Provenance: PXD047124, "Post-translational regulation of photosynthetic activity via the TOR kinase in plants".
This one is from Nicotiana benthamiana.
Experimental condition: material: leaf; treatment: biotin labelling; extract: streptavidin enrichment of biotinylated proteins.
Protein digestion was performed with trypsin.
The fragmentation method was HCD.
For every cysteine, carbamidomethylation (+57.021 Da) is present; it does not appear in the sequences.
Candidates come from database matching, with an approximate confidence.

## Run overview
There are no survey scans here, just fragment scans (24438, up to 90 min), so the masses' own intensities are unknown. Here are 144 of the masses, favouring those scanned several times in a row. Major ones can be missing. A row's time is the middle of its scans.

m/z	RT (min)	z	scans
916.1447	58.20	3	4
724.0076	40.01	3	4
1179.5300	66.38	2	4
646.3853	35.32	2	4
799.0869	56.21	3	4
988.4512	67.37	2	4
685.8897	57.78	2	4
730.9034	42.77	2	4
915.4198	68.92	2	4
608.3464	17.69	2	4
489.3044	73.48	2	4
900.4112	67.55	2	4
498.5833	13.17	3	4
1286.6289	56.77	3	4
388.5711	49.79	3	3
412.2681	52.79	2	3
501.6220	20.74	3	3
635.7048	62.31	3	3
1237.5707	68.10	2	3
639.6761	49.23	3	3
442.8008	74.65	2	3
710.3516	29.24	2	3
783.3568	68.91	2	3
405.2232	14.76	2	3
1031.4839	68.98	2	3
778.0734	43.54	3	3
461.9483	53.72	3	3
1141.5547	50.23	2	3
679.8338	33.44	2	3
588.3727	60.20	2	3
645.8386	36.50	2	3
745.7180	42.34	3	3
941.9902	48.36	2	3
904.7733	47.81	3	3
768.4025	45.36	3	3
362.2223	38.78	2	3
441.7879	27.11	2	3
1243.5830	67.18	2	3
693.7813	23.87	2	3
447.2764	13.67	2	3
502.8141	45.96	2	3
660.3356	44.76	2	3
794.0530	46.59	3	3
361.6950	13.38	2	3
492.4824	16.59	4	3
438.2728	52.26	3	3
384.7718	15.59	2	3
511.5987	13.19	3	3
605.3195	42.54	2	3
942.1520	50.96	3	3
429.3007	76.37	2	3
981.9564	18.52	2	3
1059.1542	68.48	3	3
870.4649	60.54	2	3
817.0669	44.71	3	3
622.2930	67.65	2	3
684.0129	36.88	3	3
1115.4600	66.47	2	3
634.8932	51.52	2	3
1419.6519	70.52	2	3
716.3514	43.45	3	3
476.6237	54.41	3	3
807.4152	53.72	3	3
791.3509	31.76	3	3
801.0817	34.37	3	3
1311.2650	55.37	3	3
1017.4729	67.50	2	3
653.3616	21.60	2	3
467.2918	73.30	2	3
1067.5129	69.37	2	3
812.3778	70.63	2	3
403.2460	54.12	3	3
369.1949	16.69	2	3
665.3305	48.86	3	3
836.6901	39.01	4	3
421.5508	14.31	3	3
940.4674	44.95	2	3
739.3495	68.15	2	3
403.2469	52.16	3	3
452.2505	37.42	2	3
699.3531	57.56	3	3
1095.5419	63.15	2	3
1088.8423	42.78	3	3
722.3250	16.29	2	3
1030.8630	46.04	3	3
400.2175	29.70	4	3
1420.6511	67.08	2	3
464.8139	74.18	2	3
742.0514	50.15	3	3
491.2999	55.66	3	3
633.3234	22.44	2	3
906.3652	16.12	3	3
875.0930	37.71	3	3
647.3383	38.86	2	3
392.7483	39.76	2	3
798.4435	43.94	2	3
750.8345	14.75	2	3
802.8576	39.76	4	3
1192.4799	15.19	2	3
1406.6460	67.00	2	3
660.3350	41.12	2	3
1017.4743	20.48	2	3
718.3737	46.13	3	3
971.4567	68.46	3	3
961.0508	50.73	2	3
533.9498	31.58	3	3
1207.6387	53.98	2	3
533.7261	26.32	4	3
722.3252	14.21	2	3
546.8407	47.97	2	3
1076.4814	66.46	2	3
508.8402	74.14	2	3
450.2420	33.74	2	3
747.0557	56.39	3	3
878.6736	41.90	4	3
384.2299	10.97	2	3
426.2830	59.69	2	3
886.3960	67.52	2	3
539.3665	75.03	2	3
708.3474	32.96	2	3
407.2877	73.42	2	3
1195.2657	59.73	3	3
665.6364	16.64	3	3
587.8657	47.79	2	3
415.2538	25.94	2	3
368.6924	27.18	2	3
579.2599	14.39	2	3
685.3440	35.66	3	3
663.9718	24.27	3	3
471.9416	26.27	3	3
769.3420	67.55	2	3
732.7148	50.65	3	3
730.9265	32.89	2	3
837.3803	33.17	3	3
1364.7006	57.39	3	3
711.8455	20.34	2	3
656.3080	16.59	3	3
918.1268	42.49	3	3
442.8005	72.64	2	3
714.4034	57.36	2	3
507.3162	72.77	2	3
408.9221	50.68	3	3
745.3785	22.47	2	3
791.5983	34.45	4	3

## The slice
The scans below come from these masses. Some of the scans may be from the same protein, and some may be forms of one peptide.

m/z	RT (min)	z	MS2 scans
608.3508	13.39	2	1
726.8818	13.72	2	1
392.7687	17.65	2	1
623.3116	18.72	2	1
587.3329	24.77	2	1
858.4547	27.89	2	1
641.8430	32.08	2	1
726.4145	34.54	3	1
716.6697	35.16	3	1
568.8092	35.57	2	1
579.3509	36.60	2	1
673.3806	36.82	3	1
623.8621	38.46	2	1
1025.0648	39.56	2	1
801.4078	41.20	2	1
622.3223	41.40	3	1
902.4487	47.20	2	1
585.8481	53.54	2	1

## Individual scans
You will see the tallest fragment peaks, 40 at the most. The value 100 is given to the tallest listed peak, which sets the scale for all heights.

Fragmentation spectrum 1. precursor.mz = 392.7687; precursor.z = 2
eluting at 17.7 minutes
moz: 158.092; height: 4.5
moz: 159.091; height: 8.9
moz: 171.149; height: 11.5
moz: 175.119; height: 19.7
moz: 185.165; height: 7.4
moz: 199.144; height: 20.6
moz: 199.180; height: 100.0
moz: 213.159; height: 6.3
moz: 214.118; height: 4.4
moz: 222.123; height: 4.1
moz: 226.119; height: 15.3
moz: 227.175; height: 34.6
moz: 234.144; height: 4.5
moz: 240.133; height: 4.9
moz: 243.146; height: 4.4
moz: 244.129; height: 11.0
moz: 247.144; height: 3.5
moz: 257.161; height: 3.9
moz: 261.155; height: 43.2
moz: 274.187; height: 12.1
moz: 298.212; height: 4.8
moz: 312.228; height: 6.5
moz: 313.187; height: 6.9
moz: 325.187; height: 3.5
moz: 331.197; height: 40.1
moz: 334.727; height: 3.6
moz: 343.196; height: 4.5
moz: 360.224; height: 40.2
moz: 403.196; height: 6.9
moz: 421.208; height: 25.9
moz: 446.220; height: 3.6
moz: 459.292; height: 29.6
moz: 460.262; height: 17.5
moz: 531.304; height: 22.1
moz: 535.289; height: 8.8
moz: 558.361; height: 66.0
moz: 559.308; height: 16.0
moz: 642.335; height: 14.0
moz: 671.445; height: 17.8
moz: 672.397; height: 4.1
Fragment assignments:
m/z 261.155: y2 +NK
m/z 360.224: y3 +V
m/z 459.292: y4 +V
m/z 558.361: y5 +V
m/z 671.445: y6 +L
m/z 227.175: b2 +LL
m/z 243.146: y2-18
m/z 244.129: y2-17
m/z 343.196: y3-17
m/z 199.180: a2
m/z 171.149: internal-VV-28
m/z 185.165: internal-LV-28
m/z 199.144: internal-VV
m/z 213.159: internal-LV
m/z 214.118: internal-VN
m/z 298.212: internal-VVV
m/z 312.228: internal-LVV
m/z 313.187: internal-VVN
Candidate: LLVVVNK
P(correct): 95%
Also possible: none close
From: Eukaryotic peptide chain release factor GTP-binding subunit ERF3A-like isoform X1 (LOC104229352, A0A1U7X1C8, Nicotiana sylvestris)

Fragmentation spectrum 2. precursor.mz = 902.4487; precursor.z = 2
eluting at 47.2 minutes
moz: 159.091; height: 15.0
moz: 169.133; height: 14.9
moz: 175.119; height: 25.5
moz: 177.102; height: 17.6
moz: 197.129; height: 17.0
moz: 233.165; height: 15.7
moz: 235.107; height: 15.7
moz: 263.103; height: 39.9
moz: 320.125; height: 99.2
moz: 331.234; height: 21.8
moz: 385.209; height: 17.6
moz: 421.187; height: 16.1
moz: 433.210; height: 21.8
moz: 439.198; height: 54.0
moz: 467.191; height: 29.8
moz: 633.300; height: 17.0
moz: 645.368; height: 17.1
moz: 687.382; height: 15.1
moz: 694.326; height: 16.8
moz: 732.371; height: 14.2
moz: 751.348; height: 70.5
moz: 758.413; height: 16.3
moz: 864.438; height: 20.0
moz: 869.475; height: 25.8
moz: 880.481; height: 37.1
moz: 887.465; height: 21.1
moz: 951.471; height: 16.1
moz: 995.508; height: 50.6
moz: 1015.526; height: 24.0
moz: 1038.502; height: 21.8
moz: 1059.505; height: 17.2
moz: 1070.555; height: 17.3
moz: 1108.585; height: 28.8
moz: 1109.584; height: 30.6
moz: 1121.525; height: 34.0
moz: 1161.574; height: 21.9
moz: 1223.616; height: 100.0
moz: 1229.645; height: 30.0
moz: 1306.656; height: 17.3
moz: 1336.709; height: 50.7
Fragment assignments:
m/z 331.234: y3 +ALK
m/z 880.481: y8
m/z 995.508: y9 +D
m/z 1108.585: y10 +L
m/z 1223.616: y11 +D
m/z 1336.709: y12 +I
m/z 263.103: b2 +FD
m/z 320.125: b3 +G
m/z 467.191: b4 +F
m/z 235.107: a2
m/z 439.198: a4
m/z 433.210: internal-DGFI
m/z 1109.584: y10+i
Candidate: FDGFIDLDGYDTIALK as its M+1 isotope
P(correct): 99%
Also possible: none close
From: Probable complex I intermediate-associated protein 30 (LOC104221241, A0A1U7VRP4, Nicotiana sylvestris)

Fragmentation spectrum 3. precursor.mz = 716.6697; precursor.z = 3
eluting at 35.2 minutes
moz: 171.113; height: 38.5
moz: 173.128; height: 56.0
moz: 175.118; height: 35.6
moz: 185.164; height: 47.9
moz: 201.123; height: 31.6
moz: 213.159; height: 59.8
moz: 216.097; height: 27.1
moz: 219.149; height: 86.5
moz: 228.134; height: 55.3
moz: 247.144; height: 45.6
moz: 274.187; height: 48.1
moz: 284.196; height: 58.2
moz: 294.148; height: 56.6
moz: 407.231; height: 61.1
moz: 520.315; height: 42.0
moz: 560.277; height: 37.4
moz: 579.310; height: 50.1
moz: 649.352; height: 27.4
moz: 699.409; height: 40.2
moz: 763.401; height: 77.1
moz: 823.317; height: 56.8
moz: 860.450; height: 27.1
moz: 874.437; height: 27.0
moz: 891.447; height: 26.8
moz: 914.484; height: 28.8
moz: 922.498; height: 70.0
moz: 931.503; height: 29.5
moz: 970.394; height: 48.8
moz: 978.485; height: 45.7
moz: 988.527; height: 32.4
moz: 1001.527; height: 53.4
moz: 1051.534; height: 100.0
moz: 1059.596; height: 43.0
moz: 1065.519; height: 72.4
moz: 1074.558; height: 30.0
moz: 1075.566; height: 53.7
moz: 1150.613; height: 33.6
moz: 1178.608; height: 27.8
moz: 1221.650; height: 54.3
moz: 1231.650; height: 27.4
Fragment assignments:
m/z 294.148: y2 +M(ox)K
m/z 407.231: y3 +L
m/z 520.315: y4 +I
m/z 649.352: y5 +E
m/z 763.401: y6 +N
m/z 891.447: y7 +Q
m/z 978.485: y8 +S
m/z 1065.519: y9 +S
m/z 1178.608: y10 +L
m/z 247.144: b2 +VF
m/z 823.317: b7
m/z 970.394: b8 +F
m/z 874.437: y7-17
m/z 1001.527: y9-64
m/z 219.149: a2
Candidate: VFEQDM(ox)GFLSSQNEILM(ox)K
P(correct): 99%
Also possible: none close
From: Protein TIC 55, chloroplastic (LOC104221378, A0A1U7VWH9, Nicotiana sylvestris)

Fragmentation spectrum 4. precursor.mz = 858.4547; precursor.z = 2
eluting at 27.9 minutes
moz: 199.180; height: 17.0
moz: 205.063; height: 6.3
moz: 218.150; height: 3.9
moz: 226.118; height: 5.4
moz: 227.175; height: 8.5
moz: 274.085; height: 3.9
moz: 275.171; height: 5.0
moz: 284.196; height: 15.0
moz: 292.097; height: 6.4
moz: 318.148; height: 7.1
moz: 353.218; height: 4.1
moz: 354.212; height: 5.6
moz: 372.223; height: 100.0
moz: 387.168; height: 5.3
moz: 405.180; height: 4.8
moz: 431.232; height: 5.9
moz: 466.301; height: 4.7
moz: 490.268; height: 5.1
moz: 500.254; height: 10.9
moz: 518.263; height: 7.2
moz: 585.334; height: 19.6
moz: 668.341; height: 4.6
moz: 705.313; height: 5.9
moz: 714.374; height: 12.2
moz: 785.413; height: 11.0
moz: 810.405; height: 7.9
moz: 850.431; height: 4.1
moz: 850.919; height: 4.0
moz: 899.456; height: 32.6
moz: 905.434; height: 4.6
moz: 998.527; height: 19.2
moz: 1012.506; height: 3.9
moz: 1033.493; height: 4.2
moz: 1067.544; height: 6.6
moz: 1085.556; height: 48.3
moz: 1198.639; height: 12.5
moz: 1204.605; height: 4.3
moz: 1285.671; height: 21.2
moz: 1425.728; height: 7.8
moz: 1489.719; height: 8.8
Fragment assignments:
m/z 218.150: y2 +AK
m/z 275.171: y3 +G
m/z 372.223: y4 +P
m/z 585.334: y7 +GGV
m/z 714.374: y8 +E
m/z 785.413: y9 +A
m/z 899.456: y10 +N
m/z 998.527: y11 +V
m/z 1085.556: y12 +S
m/z 1198.639: y13 +L
m/z 1285.671: y14 +S
m/z 1489.719: y16 +GM(ox)
m/z 227.175: b2 +IL
m/z 284.196: b3 +G
m/z 431.232: b4 +M(ox)
m/z 518.263: b5 +S
m/z 354.212: y4-18
m/z 1067.544: y12-18
m/z 1425.728: y16-64
m/z 500.254: b5-18
m/z 199.180: a2
m/z 490.268: a5
m/z 205.063: internal-GM(ox)
m/z 226.118: internal-PGA
m/z 274.085: internal-GM(ox)S-18
m/z 292.097: internal-GM(ox)S
m/z 318.148: internal-LGM(ox)
m/z 405.180: internal-LGM(ox)S
Candidate: ILGM(ox)SLSVNAEGGVPGAK
P(correct): 99%
Also possible: none close
From: Probable complex I intermediate-associated protein 30 (LOC104221241, A0A1U7VRP4, Nicotiana sylvestris)

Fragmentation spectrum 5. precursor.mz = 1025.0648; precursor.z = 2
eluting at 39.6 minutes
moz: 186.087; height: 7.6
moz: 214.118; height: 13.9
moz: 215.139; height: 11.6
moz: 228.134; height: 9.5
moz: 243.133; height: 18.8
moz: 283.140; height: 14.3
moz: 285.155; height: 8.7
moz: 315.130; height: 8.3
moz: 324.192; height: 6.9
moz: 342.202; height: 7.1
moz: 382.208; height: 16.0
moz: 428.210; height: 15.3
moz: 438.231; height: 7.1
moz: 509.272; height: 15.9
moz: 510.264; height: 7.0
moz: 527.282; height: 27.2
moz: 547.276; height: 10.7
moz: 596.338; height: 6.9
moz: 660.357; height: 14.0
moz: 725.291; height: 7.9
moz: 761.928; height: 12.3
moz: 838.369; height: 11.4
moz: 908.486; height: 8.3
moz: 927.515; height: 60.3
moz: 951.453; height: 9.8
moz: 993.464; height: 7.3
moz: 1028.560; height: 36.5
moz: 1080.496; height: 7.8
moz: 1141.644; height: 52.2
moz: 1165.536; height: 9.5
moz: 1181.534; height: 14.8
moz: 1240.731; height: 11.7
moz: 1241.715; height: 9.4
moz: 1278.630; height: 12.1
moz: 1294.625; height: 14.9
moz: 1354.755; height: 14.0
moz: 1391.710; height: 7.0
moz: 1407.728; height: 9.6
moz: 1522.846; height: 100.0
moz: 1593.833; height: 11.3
Fragment assignments:
m/z 547.276: y5
m/z 660.357: y6 +L
m/z 927.515: y9 +PAV
m/z 1028.560: y10 +T
m/z 1141.644: y11 +L
m/z 1354.755: y13 +NV
m/z 1522.846: y15 +PA
m/z 761.928: y15^2
m/z 243.133: b2 +EL
m/z 342.202: b3 +V
m/z 527.282: b5 +NA
m/z 908.486: b9
m/z 324.192: b3-18
m/z 438.231: b4-18
m/z 509.272: b5-18
m/z 215.139: a2
m/z 186.087: internal-NA
m/z 214.118: internal-VN
m/z 283.140: internal-NAP
m/z 285.155: internal-VNA
m/z 382.208: internal-VNAP
m/z 596.338: internal-PANVLT
Candidate: ELVNAPANVLTPAVLAEEAK
P(correct): 99%
Also possible: none close
From: Leucine aminopeptidase 2, chloroplastic (LOC104241851, A0A1U7Y8G1, Nicotiana sylvestris)

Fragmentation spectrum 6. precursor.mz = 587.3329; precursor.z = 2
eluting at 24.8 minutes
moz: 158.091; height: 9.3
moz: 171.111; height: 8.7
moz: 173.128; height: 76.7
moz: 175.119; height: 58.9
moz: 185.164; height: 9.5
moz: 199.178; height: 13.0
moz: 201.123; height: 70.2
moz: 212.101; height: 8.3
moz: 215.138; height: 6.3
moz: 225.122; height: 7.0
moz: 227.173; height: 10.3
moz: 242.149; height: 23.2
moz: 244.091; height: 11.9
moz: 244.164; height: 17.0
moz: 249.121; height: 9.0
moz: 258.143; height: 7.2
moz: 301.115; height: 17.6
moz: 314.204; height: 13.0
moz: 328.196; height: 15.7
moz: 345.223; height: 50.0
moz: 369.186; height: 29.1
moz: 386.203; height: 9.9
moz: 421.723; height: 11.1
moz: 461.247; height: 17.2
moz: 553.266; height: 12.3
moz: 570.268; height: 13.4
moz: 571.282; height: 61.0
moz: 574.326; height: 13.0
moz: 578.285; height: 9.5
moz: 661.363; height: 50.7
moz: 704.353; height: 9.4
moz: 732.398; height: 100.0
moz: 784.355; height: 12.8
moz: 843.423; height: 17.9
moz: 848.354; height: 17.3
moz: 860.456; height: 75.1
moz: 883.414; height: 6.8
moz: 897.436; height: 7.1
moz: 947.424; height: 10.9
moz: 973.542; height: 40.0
Fragment assignments:
m/z 175.119: y1 +R
m/z 461.247: y4 +NAT
m/z 574.326: y5 +L
m/z 661.363: y6 +S
m/z 732.398: y7 +A
m/z 860.456: y8 +Q
m/z 973.542: y9 +L
m/z 201.123: b2 +SL
m/z 314.204: b3 +L
m/z 158.091: y1-17
m/z 843.423: y8-17
m/z 421.723: y8-18^2
m/z 173.128: a2
m/z 199.178: internal-LL-28
m/z 227.173: internal-LL
m/z 242.149: internal-LQ
m/z 386.203: internal-ASLN
Candidate: SLLQASLNATR
P(correct): 99%
Also possible: none close
From: Probable complex I intermediate-associated protein 30 (LOC104221241, A0A1U7VRP4, Nicotiana sylvestris)

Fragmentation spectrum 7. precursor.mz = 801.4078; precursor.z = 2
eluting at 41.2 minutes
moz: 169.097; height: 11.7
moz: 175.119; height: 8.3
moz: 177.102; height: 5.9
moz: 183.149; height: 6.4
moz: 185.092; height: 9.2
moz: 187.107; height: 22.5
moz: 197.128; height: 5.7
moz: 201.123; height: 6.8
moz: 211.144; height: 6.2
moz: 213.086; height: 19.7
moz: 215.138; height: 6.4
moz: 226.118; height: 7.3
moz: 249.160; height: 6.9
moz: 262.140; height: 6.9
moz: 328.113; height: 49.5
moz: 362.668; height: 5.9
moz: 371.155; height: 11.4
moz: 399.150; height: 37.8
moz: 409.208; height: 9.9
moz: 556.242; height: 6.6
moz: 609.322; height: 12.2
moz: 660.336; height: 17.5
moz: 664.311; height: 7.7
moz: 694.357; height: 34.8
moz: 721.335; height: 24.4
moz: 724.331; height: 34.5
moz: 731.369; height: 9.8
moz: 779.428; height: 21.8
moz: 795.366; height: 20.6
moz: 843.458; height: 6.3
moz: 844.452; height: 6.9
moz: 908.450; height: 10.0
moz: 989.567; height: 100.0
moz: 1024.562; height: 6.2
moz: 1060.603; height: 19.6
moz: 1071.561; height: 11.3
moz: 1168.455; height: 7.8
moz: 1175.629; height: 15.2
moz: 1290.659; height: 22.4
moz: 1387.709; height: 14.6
Fragment assignments:
m/z 262.140: y2 +DK
m/z 409.208: y3 +F
m/z 609.322: y5 +TV
m/z 779.428: y7 +GL
m/z 989.567: y9 +PL
m/z 1060.603: y10 +A
m/z 1175.629: y11 +D
m/z 1290.659: y12 +D
m/z 1387.709: y13 +P
m/z 694.357: y13^2
m/z 187.107: a2
m/z 169.097: internal-AP
m/z 183.149: internal-PL-28
m/z 185.092: internal-PD-28
m/z 197.128: internal-VP
m/z 201.123: internal-TV
m/z 211.144: internal-PL
m/z 213.086: internal-PD
m/z 215.138: internal-LT
m/z 328.113: internal-PDD
m/z 399.150: internal-PDDA
Candidate: N(deam)VPDDAPLGLTVFDK
P(correct): 80%
Also possible: NVPDDAPLGLTVFDK as its M+1 isotope (prob. 5%)
Deamidation and a 13C precursor both add about 1 Da.
From: Protein TIC 55, chloroplastic (LOC104221378, A0A1U7VWH9, Nicotiana sylvestris)

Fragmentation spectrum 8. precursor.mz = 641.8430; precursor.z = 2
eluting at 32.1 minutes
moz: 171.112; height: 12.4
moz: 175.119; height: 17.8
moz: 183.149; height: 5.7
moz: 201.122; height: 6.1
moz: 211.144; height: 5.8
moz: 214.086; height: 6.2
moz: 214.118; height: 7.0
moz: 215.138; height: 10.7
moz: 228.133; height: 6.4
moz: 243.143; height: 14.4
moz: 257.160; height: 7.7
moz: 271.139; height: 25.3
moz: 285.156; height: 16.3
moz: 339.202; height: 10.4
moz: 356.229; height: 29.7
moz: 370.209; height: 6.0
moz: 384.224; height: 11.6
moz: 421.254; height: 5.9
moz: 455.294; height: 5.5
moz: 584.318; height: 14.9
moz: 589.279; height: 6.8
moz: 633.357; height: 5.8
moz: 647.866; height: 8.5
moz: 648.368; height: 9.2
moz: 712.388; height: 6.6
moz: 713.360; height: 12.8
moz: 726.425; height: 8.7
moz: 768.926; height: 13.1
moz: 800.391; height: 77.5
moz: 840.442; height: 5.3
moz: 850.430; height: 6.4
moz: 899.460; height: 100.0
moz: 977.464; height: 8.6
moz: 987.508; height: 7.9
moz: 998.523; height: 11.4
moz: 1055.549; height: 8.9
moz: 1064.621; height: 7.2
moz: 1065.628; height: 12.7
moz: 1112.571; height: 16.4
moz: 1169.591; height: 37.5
Fragment assignments:
m/z 175.119: y1 +R
m/z 421.254: y3 +FV
m/z 584.318: y4 +Y
m/z 713.360: y5 +E
m/z 800.391: y6 +S
m/z 899.460: y7 +V
m/z 998.523: y8 +V
m/z 1055.549: y9 +G
m/z 1112.571: y10 +G
m/z 1169.591: y11 +G
m/z 171.112: b2 +LG
m/z 228.133: b3 +G
m/z 285.156: b4 +G
m/z 384.224: b5 +V
m/z 257.160: y2-17
m/z 356.229: a5
m/z 214.118: internal-GGV
m/z 271.139: internal-GGGV
Candidate: LGGGVVSEYFVR
P(correct): 99%
Also possible: none close
From: Uncharacterized protein LOC104217722 (LOC104217722, A0A1U7VVA4, Nicotiana sylvestris)

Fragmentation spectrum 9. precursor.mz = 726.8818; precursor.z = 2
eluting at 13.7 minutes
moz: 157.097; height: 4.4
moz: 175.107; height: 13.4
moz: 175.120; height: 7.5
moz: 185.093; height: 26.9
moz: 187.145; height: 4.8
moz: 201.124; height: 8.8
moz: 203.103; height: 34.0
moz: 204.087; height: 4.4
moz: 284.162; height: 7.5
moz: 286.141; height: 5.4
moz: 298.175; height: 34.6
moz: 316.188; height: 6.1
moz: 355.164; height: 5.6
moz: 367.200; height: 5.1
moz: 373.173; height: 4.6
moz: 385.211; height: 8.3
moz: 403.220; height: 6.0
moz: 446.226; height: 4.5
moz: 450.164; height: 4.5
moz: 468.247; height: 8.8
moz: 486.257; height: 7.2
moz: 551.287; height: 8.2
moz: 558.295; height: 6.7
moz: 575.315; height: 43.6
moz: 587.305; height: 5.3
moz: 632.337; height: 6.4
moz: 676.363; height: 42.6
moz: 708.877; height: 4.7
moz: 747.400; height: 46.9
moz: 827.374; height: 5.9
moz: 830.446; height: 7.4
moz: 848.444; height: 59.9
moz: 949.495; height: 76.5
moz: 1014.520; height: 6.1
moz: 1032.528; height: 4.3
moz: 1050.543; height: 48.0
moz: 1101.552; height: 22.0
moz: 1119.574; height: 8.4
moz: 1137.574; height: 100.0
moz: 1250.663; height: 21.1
Fragment assignments:
m/z 175.120: y1 +R
m/z 575.315: y5
m/z 676.363: y6 +T
m/z 747.400: y7 +A
m/z 848.444: y8 +T
m/z 949.495: y9 +T
m/z 1050.543: y10 +T
m/z 1137.574: y11 +S
m/z 1250.663: y12 +I
m/z 203.103: b2 +TT
m/z 316.188: b3 +I
m/z 403.220: b4 +S
m/z 1032.528: y10-18
m/z 1119.574: y11-18
m/z 185.093: b2-18
m/z 298.175: b3-18
m/z 385.211: b4-18
m/z 486.257: b5-18
m/z 587.305: b6-18
m/z 175.107: a2
m/z 201.124: internal-IS
Candidate: TTISTTTATPTTTR
P(correct): 99%
Also possible: none close
From: Uncharacterized protein LOC104211862 isoform X1 (LOC104211862, A0A1U7VC81, Nicotiana sylvestris)

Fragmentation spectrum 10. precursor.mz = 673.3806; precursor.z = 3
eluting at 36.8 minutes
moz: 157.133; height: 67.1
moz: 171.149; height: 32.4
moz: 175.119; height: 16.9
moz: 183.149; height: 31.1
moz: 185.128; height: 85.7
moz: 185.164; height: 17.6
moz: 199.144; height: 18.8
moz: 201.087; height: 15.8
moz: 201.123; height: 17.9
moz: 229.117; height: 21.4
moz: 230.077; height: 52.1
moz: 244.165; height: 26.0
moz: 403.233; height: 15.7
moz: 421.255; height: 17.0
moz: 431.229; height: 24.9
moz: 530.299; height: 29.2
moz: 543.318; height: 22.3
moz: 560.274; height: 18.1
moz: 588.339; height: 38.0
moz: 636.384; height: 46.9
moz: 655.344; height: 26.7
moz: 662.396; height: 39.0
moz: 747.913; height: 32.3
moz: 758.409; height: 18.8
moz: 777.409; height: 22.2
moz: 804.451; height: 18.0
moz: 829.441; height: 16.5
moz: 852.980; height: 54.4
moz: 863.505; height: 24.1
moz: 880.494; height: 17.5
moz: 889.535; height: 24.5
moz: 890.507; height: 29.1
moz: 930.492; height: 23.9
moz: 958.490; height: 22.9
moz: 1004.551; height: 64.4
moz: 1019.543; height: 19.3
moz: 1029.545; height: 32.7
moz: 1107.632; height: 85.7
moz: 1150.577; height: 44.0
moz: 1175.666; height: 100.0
Fragment assignments:
m/z 1175.666: y10
m/z 588.339: y10^2
m/z 747.913: y13^2 +GYV
m/z 804.451: y14^2 +L
m/z 852.980: y15^2 +P
m/z 185.128: b2 +LA
m/z 157.133: a2
m/z 431.229: internal-PLGY
m/z 530.299: internal-PLGYV
Candidate: LAEPLGYVPKEDILYAVK
P(correct): 90%
Also possible: none close
From: Sulfite reductase 1 [ferredoxin], chloroplastic (SIR1, O82802, Nicotiana tabacum)

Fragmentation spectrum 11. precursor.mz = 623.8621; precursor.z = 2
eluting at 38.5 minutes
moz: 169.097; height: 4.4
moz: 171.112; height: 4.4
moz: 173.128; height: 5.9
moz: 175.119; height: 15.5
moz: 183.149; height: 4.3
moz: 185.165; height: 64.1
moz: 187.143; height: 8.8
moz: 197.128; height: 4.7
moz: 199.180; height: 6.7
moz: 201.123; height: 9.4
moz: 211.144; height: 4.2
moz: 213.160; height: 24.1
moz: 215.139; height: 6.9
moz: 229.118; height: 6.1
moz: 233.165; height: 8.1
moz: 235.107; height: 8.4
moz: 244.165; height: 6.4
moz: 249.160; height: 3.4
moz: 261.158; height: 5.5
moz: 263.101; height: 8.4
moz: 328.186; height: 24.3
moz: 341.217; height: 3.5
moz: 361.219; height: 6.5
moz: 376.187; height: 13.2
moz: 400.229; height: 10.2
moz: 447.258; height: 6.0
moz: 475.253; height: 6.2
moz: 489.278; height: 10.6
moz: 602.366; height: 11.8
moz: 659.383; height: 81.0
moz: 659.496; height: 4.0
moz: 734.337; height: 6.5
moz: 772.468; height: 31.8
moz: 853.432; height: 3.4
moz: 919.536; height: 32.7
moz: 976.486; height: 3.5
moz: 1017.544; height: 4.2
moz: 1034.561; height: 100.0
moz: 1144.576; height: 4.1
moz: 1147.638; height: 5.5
Fragment assignments:
m/z 175.119: y1 +R
m/z 361.219: y3 +SV
m/z 489.278: y4 +Q
m/z 602.366: y5 +L
m/z 659.383: y6 +G
m/z 772.468: y7 +L
m/z 919.536: y8 +F
m/z 1034.561: y9 +D
m/z 1147.638: y10 +I
m/z 213.160: b2 +VI
m/z 328.186: b3 +D
m/z 475.253: b4 +F
m/z 1017.544: y9-17
m/z 185.165: a2
m/z 447.258: a4
m/z 171.112: internal-LG
m/z 201.123: internal-ID-28
m/z 229.118: internal-ID
m/z 233.165: internal-FL-28
m/z 235.107: internal-DF-28
m/z 261.158: internal-FL
m/z 263.101: internal-DF
m/z 376.187: internal-IDF
Candidate: VIDFLGLQSVR
P(correct): 99%
Also possible: none close
From: ABC transporter G family member 24-like (LOC104237468, A0A1U7XGB8, Nicotiana sylvestris)

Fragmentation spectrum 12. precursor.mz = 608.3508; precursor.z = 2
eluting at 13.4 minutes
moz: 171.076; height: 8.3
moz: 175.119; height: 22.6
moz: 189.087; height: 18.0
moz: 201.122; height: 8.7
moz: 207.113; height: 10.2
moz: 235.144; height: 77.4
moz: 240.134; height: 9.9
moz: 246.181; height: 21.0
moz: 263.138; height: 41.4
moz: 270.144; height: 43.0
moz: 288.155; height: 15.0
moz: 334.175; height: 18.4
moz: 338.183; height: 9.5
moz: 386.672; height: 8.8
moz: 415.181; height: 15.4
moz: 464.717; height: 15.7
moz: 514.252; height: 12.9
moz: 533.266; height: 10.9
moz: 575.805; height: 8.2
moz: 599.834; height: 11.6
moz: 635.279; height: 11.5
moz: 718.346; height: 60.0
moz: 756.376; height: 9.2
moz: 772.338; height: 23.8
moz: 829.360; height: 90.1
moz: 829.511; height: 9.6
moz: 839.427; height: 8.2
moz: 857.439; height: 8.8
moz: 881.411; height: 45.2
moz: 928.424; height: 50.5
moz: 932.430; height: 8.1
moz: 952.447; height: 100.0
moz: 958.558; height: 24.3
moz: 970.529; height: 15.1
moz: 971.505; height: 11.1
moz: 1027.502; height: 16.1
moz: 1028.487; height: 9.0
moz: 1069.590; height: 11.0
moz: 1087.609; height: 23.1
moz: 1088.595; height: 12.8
Fragment assignments:
m/z 246.181: y2 +VK
m/z 829.511: y7
m/z 958.558: y8 +E
m/z 1087.609: y9 +E
m/z 756.376: b6
m/z 857.439: b7 +T
m/z 970.529: b8 +I
m/z 1069.590: b9 +V
m/z 240.134: b2-18
m/z 839.427: b7-18
m/z 599.834: prec-17^2
Candidate: KEELQQTIVK
P(correct): 99%
Also possible: none close
From: Thioredoxin H-type 1 (LOC104213281, A0A1U7VFE4, Nicotiana sylvestris)

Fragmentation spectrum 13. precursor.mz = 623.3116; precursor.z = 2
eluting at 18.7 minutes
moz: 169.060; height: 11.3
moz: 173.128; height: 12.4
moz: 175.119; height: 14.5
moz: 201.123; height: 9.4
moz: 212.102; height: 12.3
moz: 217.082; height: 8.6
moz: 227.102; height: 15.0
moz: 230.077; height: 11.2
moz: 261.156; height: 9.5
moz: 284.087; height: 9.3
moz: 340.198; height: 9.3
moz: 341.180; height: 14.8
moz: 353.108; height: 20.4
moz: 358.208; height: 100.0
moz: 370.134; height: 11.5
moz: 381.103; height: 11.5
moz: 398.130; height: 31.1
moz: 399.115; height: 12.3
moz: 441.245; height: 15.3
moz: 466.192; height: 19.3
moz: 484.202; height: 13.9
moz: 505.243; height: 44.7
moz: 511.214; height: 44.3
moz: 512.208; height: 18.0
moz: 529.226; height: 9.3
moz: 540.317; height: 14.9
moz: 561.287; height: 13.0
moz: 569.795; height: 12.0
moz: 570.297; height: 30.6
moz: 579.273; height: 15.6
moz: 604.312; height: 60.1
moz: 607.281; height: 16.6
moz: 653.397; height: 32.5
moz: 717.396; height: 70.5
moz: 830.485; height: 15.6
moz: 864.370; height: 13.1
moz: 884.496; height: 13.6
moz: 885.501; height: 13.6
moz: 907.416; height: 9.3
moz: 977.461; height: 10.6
Fragment assignments:
m/z 261.156: y2 +NK
m/z 358.208: y3 +P
m/z 505.243: y4 +M(ox)
m/z 604.312: y5 +V
m/z 717.396: y6 +L
m/z 830.485: y7 +L
m/z 529.226: b5
m/z 340.198: y3-18
m/z 341.180: y3-17
m/z 441.245: y4-64
m/z 540.317: y5-64
m/z 653.397: y6-64
m/z 169.060: b2-18
m/z 284.087: b3-18
m/z 398.130: b4-18
m/z 399.115: b4-17
m/z 511.214: b5-18
m/z 212.102: internal-PN
m/z 230.077: internal-DN
Candidate: EGDNLLVM(ox)PNK
P(correct): 99%
Also possible: none close
From: Eukaryotic peptide chain release factor GTP-binding subunit ERF3A-like isoform X1 (LOC104229352, A0A1U7X1C8, Nicotiana sylvestris)

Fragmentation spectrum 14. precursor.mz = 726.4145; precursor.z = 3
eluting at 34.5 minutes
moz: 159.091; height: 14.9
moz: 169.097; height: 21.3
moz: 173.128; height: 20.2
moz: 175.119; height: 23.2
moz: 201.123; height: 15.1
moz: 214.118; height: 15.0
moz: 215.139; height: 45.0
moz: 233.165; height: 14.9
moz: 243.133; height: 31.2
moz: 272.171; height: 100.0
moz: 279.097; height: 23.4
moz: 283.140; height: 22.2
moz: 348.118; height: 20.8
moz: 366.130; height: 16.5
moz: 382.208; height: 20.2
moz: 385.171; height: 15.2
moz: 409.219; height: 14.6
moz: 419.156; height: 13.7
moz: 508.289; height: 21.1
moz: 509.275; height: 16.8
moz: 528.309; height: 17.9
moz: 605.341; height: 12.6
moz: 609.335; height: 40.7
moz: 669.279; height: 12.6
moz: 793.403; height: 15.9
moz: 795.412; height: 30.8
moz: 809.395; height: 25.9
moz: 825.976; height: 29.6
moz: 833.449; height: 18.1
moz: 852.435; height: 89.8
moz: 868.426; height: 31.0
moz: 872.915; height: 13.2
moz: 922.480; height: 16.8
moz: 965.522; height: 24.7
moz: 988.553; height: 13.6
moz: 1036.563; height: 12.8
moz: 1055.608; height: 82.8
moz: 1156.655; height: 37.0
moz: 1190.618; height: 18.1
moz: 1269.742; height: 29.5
Compared with scan 5, this peptide measures about 128.11 Da heavier. The peaks in common include that scan's b2. Moved by the same mass, divided by the ion's charge: that scan's y9 to 1055.608 (y10 here), y10 to 1156.655 (y11 here), y11 to 1269.742 (y12 here), y15^2 to 825.976 (y16^2 here).
Fragment assignments:
m/z 1055.608: y10
m/z 528.309: y10^2
m/z 1156.655: y11 +T
m/z 1269.742: y12 +L
m/z 825.976: y16^2
m/z 243.133: b2 +EL
m/z 509.275: b5-18
m/z 215.139: a2
m/z 283.140: internal-NAP
m/z 382.208: internal-VNAP
Candidate: ELVNAPANVLTPAVLAEEAKK
P(correct): 90%
Also possible: none close
From: Leucine aminopeptidase 2, chloroplastic (LOC104241851, A0A1U7Y8G1, Nicotiana sylvestris)

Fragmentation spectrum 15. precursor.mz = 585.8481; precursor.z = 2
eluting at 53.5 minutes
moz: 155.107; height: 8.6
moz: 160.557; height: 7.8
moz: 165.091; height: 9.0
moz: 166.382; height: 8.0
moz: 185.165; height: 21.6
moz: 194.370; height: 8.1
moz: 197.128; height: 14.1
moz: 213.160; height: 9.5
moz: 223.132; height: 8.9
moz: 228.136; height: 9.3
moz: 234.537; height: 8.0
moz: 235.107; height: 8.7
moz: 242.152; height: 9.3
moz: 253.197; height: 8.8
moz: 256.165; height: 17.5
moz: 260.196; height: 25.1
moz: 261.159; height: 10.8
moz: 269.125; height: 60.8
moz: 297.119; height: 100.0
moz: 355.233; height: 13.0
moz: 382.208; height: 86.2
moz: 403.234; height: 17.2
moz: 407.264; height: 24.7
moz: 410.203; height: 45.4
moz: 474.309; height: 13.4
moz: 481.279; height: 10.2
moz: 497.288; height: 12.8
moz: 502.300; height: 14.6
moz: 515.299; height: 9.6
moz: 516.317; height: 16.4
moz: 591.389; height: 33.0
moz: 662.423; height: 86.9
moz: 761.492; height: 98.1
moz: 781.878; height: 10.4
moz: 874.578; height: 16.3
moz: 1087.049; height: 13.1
Fragment assignments:
m/z 260.196: y2 +LK
m/z 407.264: y3 +F
m/z 591.389: y5 +AL
m/z 662.423: y6 +A
m/z 761.492: y7 +V
m/z 874.578: y8 +I
m/z 297.119: b4
m/z 410.203: b5 +I
m/z 269.125: a4
m/z 382.208: a5
m/z 185.165: internal-IV-28
m/z 213.160: internal-IV
m/z 242.152: internal-GAI
m/z 256.165: internal-AAL
m/z 261.159: internal-LF
m/z 355.233: internal-AIVA
m/z 403.234: internal-AALF
Candidate: (pyro)-QGGAIVAALFLK
P(correct): 99%
Also possible: none close
From: Leucine aminopeptidase 2, chloroplastic (LOC104241851, A0A1U7Y8G1, Nicotiana sylvestris)

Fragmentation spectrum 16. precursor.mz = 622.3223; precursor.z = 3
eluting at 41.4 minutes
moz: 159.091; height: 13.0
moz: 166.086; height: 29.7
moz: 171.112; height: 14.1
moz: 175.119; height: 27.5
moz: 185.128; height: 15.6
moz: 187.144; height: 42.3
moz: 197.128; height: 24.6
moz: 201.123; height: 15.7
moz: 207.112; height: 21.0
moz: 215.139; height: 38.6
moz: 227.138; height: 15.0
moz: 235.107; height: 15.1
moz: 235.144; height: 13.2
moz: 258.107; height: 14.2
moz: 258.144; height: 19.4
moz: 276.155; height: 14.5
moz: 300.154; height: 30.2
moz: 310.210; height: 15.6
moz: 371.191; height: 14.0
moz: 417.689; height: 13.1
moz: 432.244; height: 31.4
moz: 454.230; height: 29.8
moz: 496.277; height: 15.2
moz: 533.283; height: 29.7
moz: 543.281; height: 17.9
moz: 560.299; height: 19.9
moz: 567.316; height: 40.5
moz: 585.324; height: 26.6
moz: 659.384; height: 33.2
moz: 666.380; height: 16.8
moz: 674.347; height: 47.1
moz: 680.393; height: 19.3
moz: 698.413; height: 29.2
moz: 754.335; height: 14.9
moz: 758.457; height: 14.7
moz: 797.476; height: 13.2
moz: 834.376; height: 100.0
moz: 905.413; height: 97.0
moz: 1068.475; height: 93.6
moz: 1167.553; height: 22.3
Fragment assignments:
m/z 276.155: y2 +EK
m/z 432.244: y4 +GV
m/z 560.299: y5 +Q
m/z 674.347: y6 +N
m/z 834.376: y7 +C
m/z 417.689: y7^2
m/z 905.413: y8 +A
m/z 1068.475: y9 +Y
m/z 1167.553: y10 +V
m/z 215.139: b2 +LT
m/z 585.324: b6
m/z 698.413: b7 +L
m/z 797.476: b8 +V
m/z 258.144: y2-18
m/z 543.281: y5-17
m/z 197.128: b2-18
m/z 310.210: b3-18
m/z 496.277: b5-18
m/z 567.316: b6-18
m/z 680.393: b7-18
m/z 187.144: a2
m/z 185.128: internal-LA
m/z 207.112: internal-YA-28
m/z 235.107: internal-YA
m/z 258.107: internal-ADA
m/z 300.154: internal-LAD
m/z 371.191: internal-LADA
Candidate: LTLADALVYACNQGVEK
P(correct): 99%
Also possible: none close
From: Leucine aminopeptidase 2, chloroplastic (LOC104241851, A0A1U7Y8G1, Nicotiana sylvestris)

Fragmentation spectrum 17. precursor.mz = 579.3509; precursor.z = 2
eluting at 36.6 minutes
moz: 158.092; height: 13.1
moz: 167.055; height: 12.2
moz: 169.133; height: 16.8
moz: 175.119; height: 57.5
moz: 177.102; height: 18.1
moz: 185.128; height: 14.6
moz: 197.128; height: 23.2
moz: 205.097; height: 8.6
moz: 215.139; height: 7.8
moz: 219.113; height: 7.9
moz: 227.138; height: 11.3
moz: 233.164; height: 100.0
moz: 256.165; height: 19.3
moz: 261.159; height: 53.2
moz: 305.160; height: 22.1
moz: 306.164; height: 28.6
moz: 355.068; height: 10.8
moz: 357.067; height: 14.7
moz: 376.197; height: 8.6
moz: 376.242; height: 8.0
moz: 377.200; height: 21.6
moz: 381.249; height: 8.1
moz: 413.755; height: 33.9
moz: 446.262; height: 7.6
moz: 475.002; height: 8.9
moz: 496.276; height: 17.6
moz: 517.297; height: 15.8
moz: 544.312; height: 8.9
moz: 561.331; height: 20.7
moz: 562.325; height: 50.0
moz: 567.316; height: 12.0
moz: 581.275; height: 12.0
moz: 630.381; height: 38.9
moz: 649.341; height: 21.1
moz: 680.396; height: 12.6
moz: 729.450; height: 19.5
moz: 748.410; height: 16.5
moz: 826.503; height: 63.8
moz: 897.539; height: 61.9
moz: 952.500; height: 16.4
Fragment assignments:
m/z 446.262: y4
m/z 517.297: y5 +A
m/z 630.381: y6 +L
m/z 729.450: y7 +V
m/z 826.503: y8 +P
m/z 413.755: y8^2
m/z 897.539: y9 +A
m/z 261.159: b2 +FI
m/z 233.164: a2
m/z 169.133: internal-PV-28
m/z 185.128: internal-IA
m/z 197.128: internal-PV
m/z 381.249: internal-IAPV
m/z 496.276: internal-PVLAD
Candidate: FIAPVLADIAK
P(correct): 99%
Also possible: none close
From: a variant or close relative of Thioredoxin H-type 1 (LOC104213281, A0A1U7VFE4, Nicotiana sylvestris)

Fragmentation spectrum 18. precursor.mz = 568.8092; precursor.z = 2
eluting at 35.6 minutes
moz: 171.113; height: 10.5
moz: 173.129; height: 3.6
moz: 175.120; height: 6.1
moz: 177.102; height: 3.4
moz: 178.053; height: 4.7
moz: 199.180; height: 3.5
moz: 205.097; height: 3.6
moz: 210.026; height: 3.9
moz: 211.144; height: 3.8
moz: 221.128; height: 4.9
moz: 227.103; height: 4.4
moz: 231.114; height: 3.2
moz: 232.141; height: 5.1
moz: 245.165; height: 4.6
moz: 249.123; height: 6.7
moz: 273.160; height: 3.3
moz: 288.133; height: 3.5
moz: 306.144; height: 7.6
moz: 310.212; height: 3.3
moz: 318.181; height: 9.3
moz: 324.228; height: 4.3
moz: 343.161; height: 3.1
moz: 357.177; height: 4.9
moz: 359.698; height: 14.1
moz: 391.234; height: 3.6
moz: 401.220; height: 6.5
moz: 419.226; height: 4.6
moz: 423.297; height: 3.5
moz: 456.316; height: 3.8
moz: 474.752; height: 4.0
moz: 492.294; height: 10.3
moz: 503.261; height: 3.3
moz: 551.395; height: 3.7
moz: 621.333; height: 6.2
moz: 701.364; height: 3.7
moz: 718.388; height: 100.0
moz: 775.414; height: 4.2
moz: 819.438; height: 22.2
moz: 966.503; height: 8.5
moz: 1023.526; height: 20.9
Fragment assignments:
m/z 175.120: y1 +R
m/z 232.141: y2 +G
m/z 492.294: y4 +FL
m/z 621.333: y5 +E
m/z 718.388: y6 +P
m/z 359.698: y6^2
m/z 819.438: y7 +T
m/z 966.503: y8 +F
m/z 1023.526: y9 +G
m/z 171.113: b2 +LG
m/z 318.181: b3 +F
m/z 419.226: b4 +T
m/z 701.364: y6-17
m/z 474.752: y8-18^2
m/z 503.261: y9-18^2
m/z 401.220: b4-18
m/z 391.234: a4
m/z 177.102: internal-GF-28
m/z 205.097: internal-GF
m/z 221.128: internal-FT-28
m/z 227.103: internal-PE
m/z 231.114: internal-FT-18
m/z 249.123: internal-FT
m/z 288.133: internal-GFT-18
m/z 306.144: internal-GFT
Candidate: LGFTPEFLGR
P(correct): 99%
Also possible: none close
From: Folate-biopterin transporter 1, chloroplastic-like isoform X1 (LOC104224599, A0A1U7W7I8, Nicotiana sylvestris)

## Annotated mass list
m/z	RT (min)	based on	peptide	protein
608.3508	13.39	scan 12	KEELQQTIVK	Thioredoxin H-type 1 (A0A1U7VFE4)
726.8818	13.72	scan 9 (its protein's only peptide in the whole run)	TTISTTTATPTTTR	Uncharacterized protein LOC104211862 isoform X1 (A0A1U7VC81) (rests on one peptide)
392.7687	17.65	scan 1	LLVVVNK	Eukaryotic peptide chain release factor GTP-binding subunit ERF3A-like isoform X1 (A0A1U7X1C8)
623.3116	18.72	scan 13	EGDNLLVM(ox)PNK	Eukaryotic peptide chain release factor GTP-binding subunit ERF3A-like isoform X1 (A0A1U7X1C8)
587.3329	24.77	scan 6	SLLQASLNATR	Probable complex I intermediate-associated protein 30 (A0A1U7VRP4)
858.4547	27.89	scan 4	ILGM(ox)SLSVNAEGGVPGAK	Probable complex I intermediate-associated protein 30 (A0A1U7VRP4)
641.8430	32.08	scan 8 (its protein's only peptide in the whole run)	LGGGVVSEYFVR	Uncharacterized protein LOC104217722 (A0A1U7VVA4) (rests on one peptide)
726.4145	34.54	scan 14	ELVNAPANVLTPAVLAEEAKK	Leucine aminopeptidase 2, chloroplastic (A0A1U7Y8G1)
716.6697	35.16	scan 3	VFEQDM(ox)GFLSSQNEILM(ox)K	Protein TIC 55, chloroplastic (A0A1U7VWH9)
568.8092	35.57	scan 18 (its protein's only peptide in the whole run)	LGFTPEFLGR	Folate-biopterin transporter 1, chloroplastic-like isoform X1 (A0A1U7W7I8) (rests on one peptide)
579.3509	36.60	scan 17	FIAPVLADIAK	a variant or close relative of Thioredoxin H-type 1 (A0A1U7VFE4)
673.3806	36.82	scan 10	LAEPLGYVPKEDILYAVK	SIR1
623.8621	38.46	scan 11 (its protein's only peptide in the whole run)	VIDFLGLQSVR	ABC transporter G family member 24-like (A0A1U7XGB8) (rests on one peptide)
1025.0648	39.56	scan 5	ELVNAPANVLTPAVLAEEAK	Leucine aminopeptidase 2, chloroplastic (A0A1U7Y8G1)
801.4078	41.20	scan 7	N(deam)VPDDAPLGLTVFDK (uncertain)	Protein TIC 55, chloroplastic (A0A1U7VWH9)
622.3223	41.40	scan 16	LTLADALVYACNQGVEK	Leucine aminopeptidase 2, chloroplastic (A0A1U7Y8G1)
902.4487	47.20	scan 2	FDGFIDLDGYDTIALK as its M+1 isotope	Probable complex I intermediate-associated protein 30 (A0A1U7VRP4)
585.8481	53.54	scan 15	(pyro)-QGGAIVAALFLK	Leucine aminopeptidase 2, chloroplastic (A0A1U7Y8G1)

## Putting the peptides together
- Scans 1 and 13: 2 peptides of Eukaryotic peptide chain release factor GTP-binding subunit ERF3A-like isoform X1 (LOC104229352, A0A1U7X1C8, Nicotiana sylvestris). These scans cover residues 245-251 and 360-370 of its 535 residues.
- Scans 2, 4 and 6: 3 peptides of Probable complex I intermediate-associated protein 30 (LOC104221241, A0A1U7VRP4, Nicotiana sylvestris). These scans cover residues 6-16, 106-121 and 191-208 of its 227 residues.
- Scans 3 and 7: 2 peptides of Protein TIC 55, chloroplastic (LOC104221378, A0A1U7VWH9, Nicotiana sylvestris). These scans cover residues 110-124 and 377-394 of its 557 residues.
- Scans 5, 14, 15 and 16: 4 peptides of Leucine aminopeptidase 2, chloroplastic (LOC104241851, A0A1U7Y8G1, Nicotiana sylvestris). These scans cover residues 263-283, 434-450 and 521-532 of its 576 residues.
- Scans 12 and 17: 2 peptides of Thioredoxin H-type 1 (LOC104213281, A0A1U7VFE4, Nicotiana sylvestris) or of its close relatives.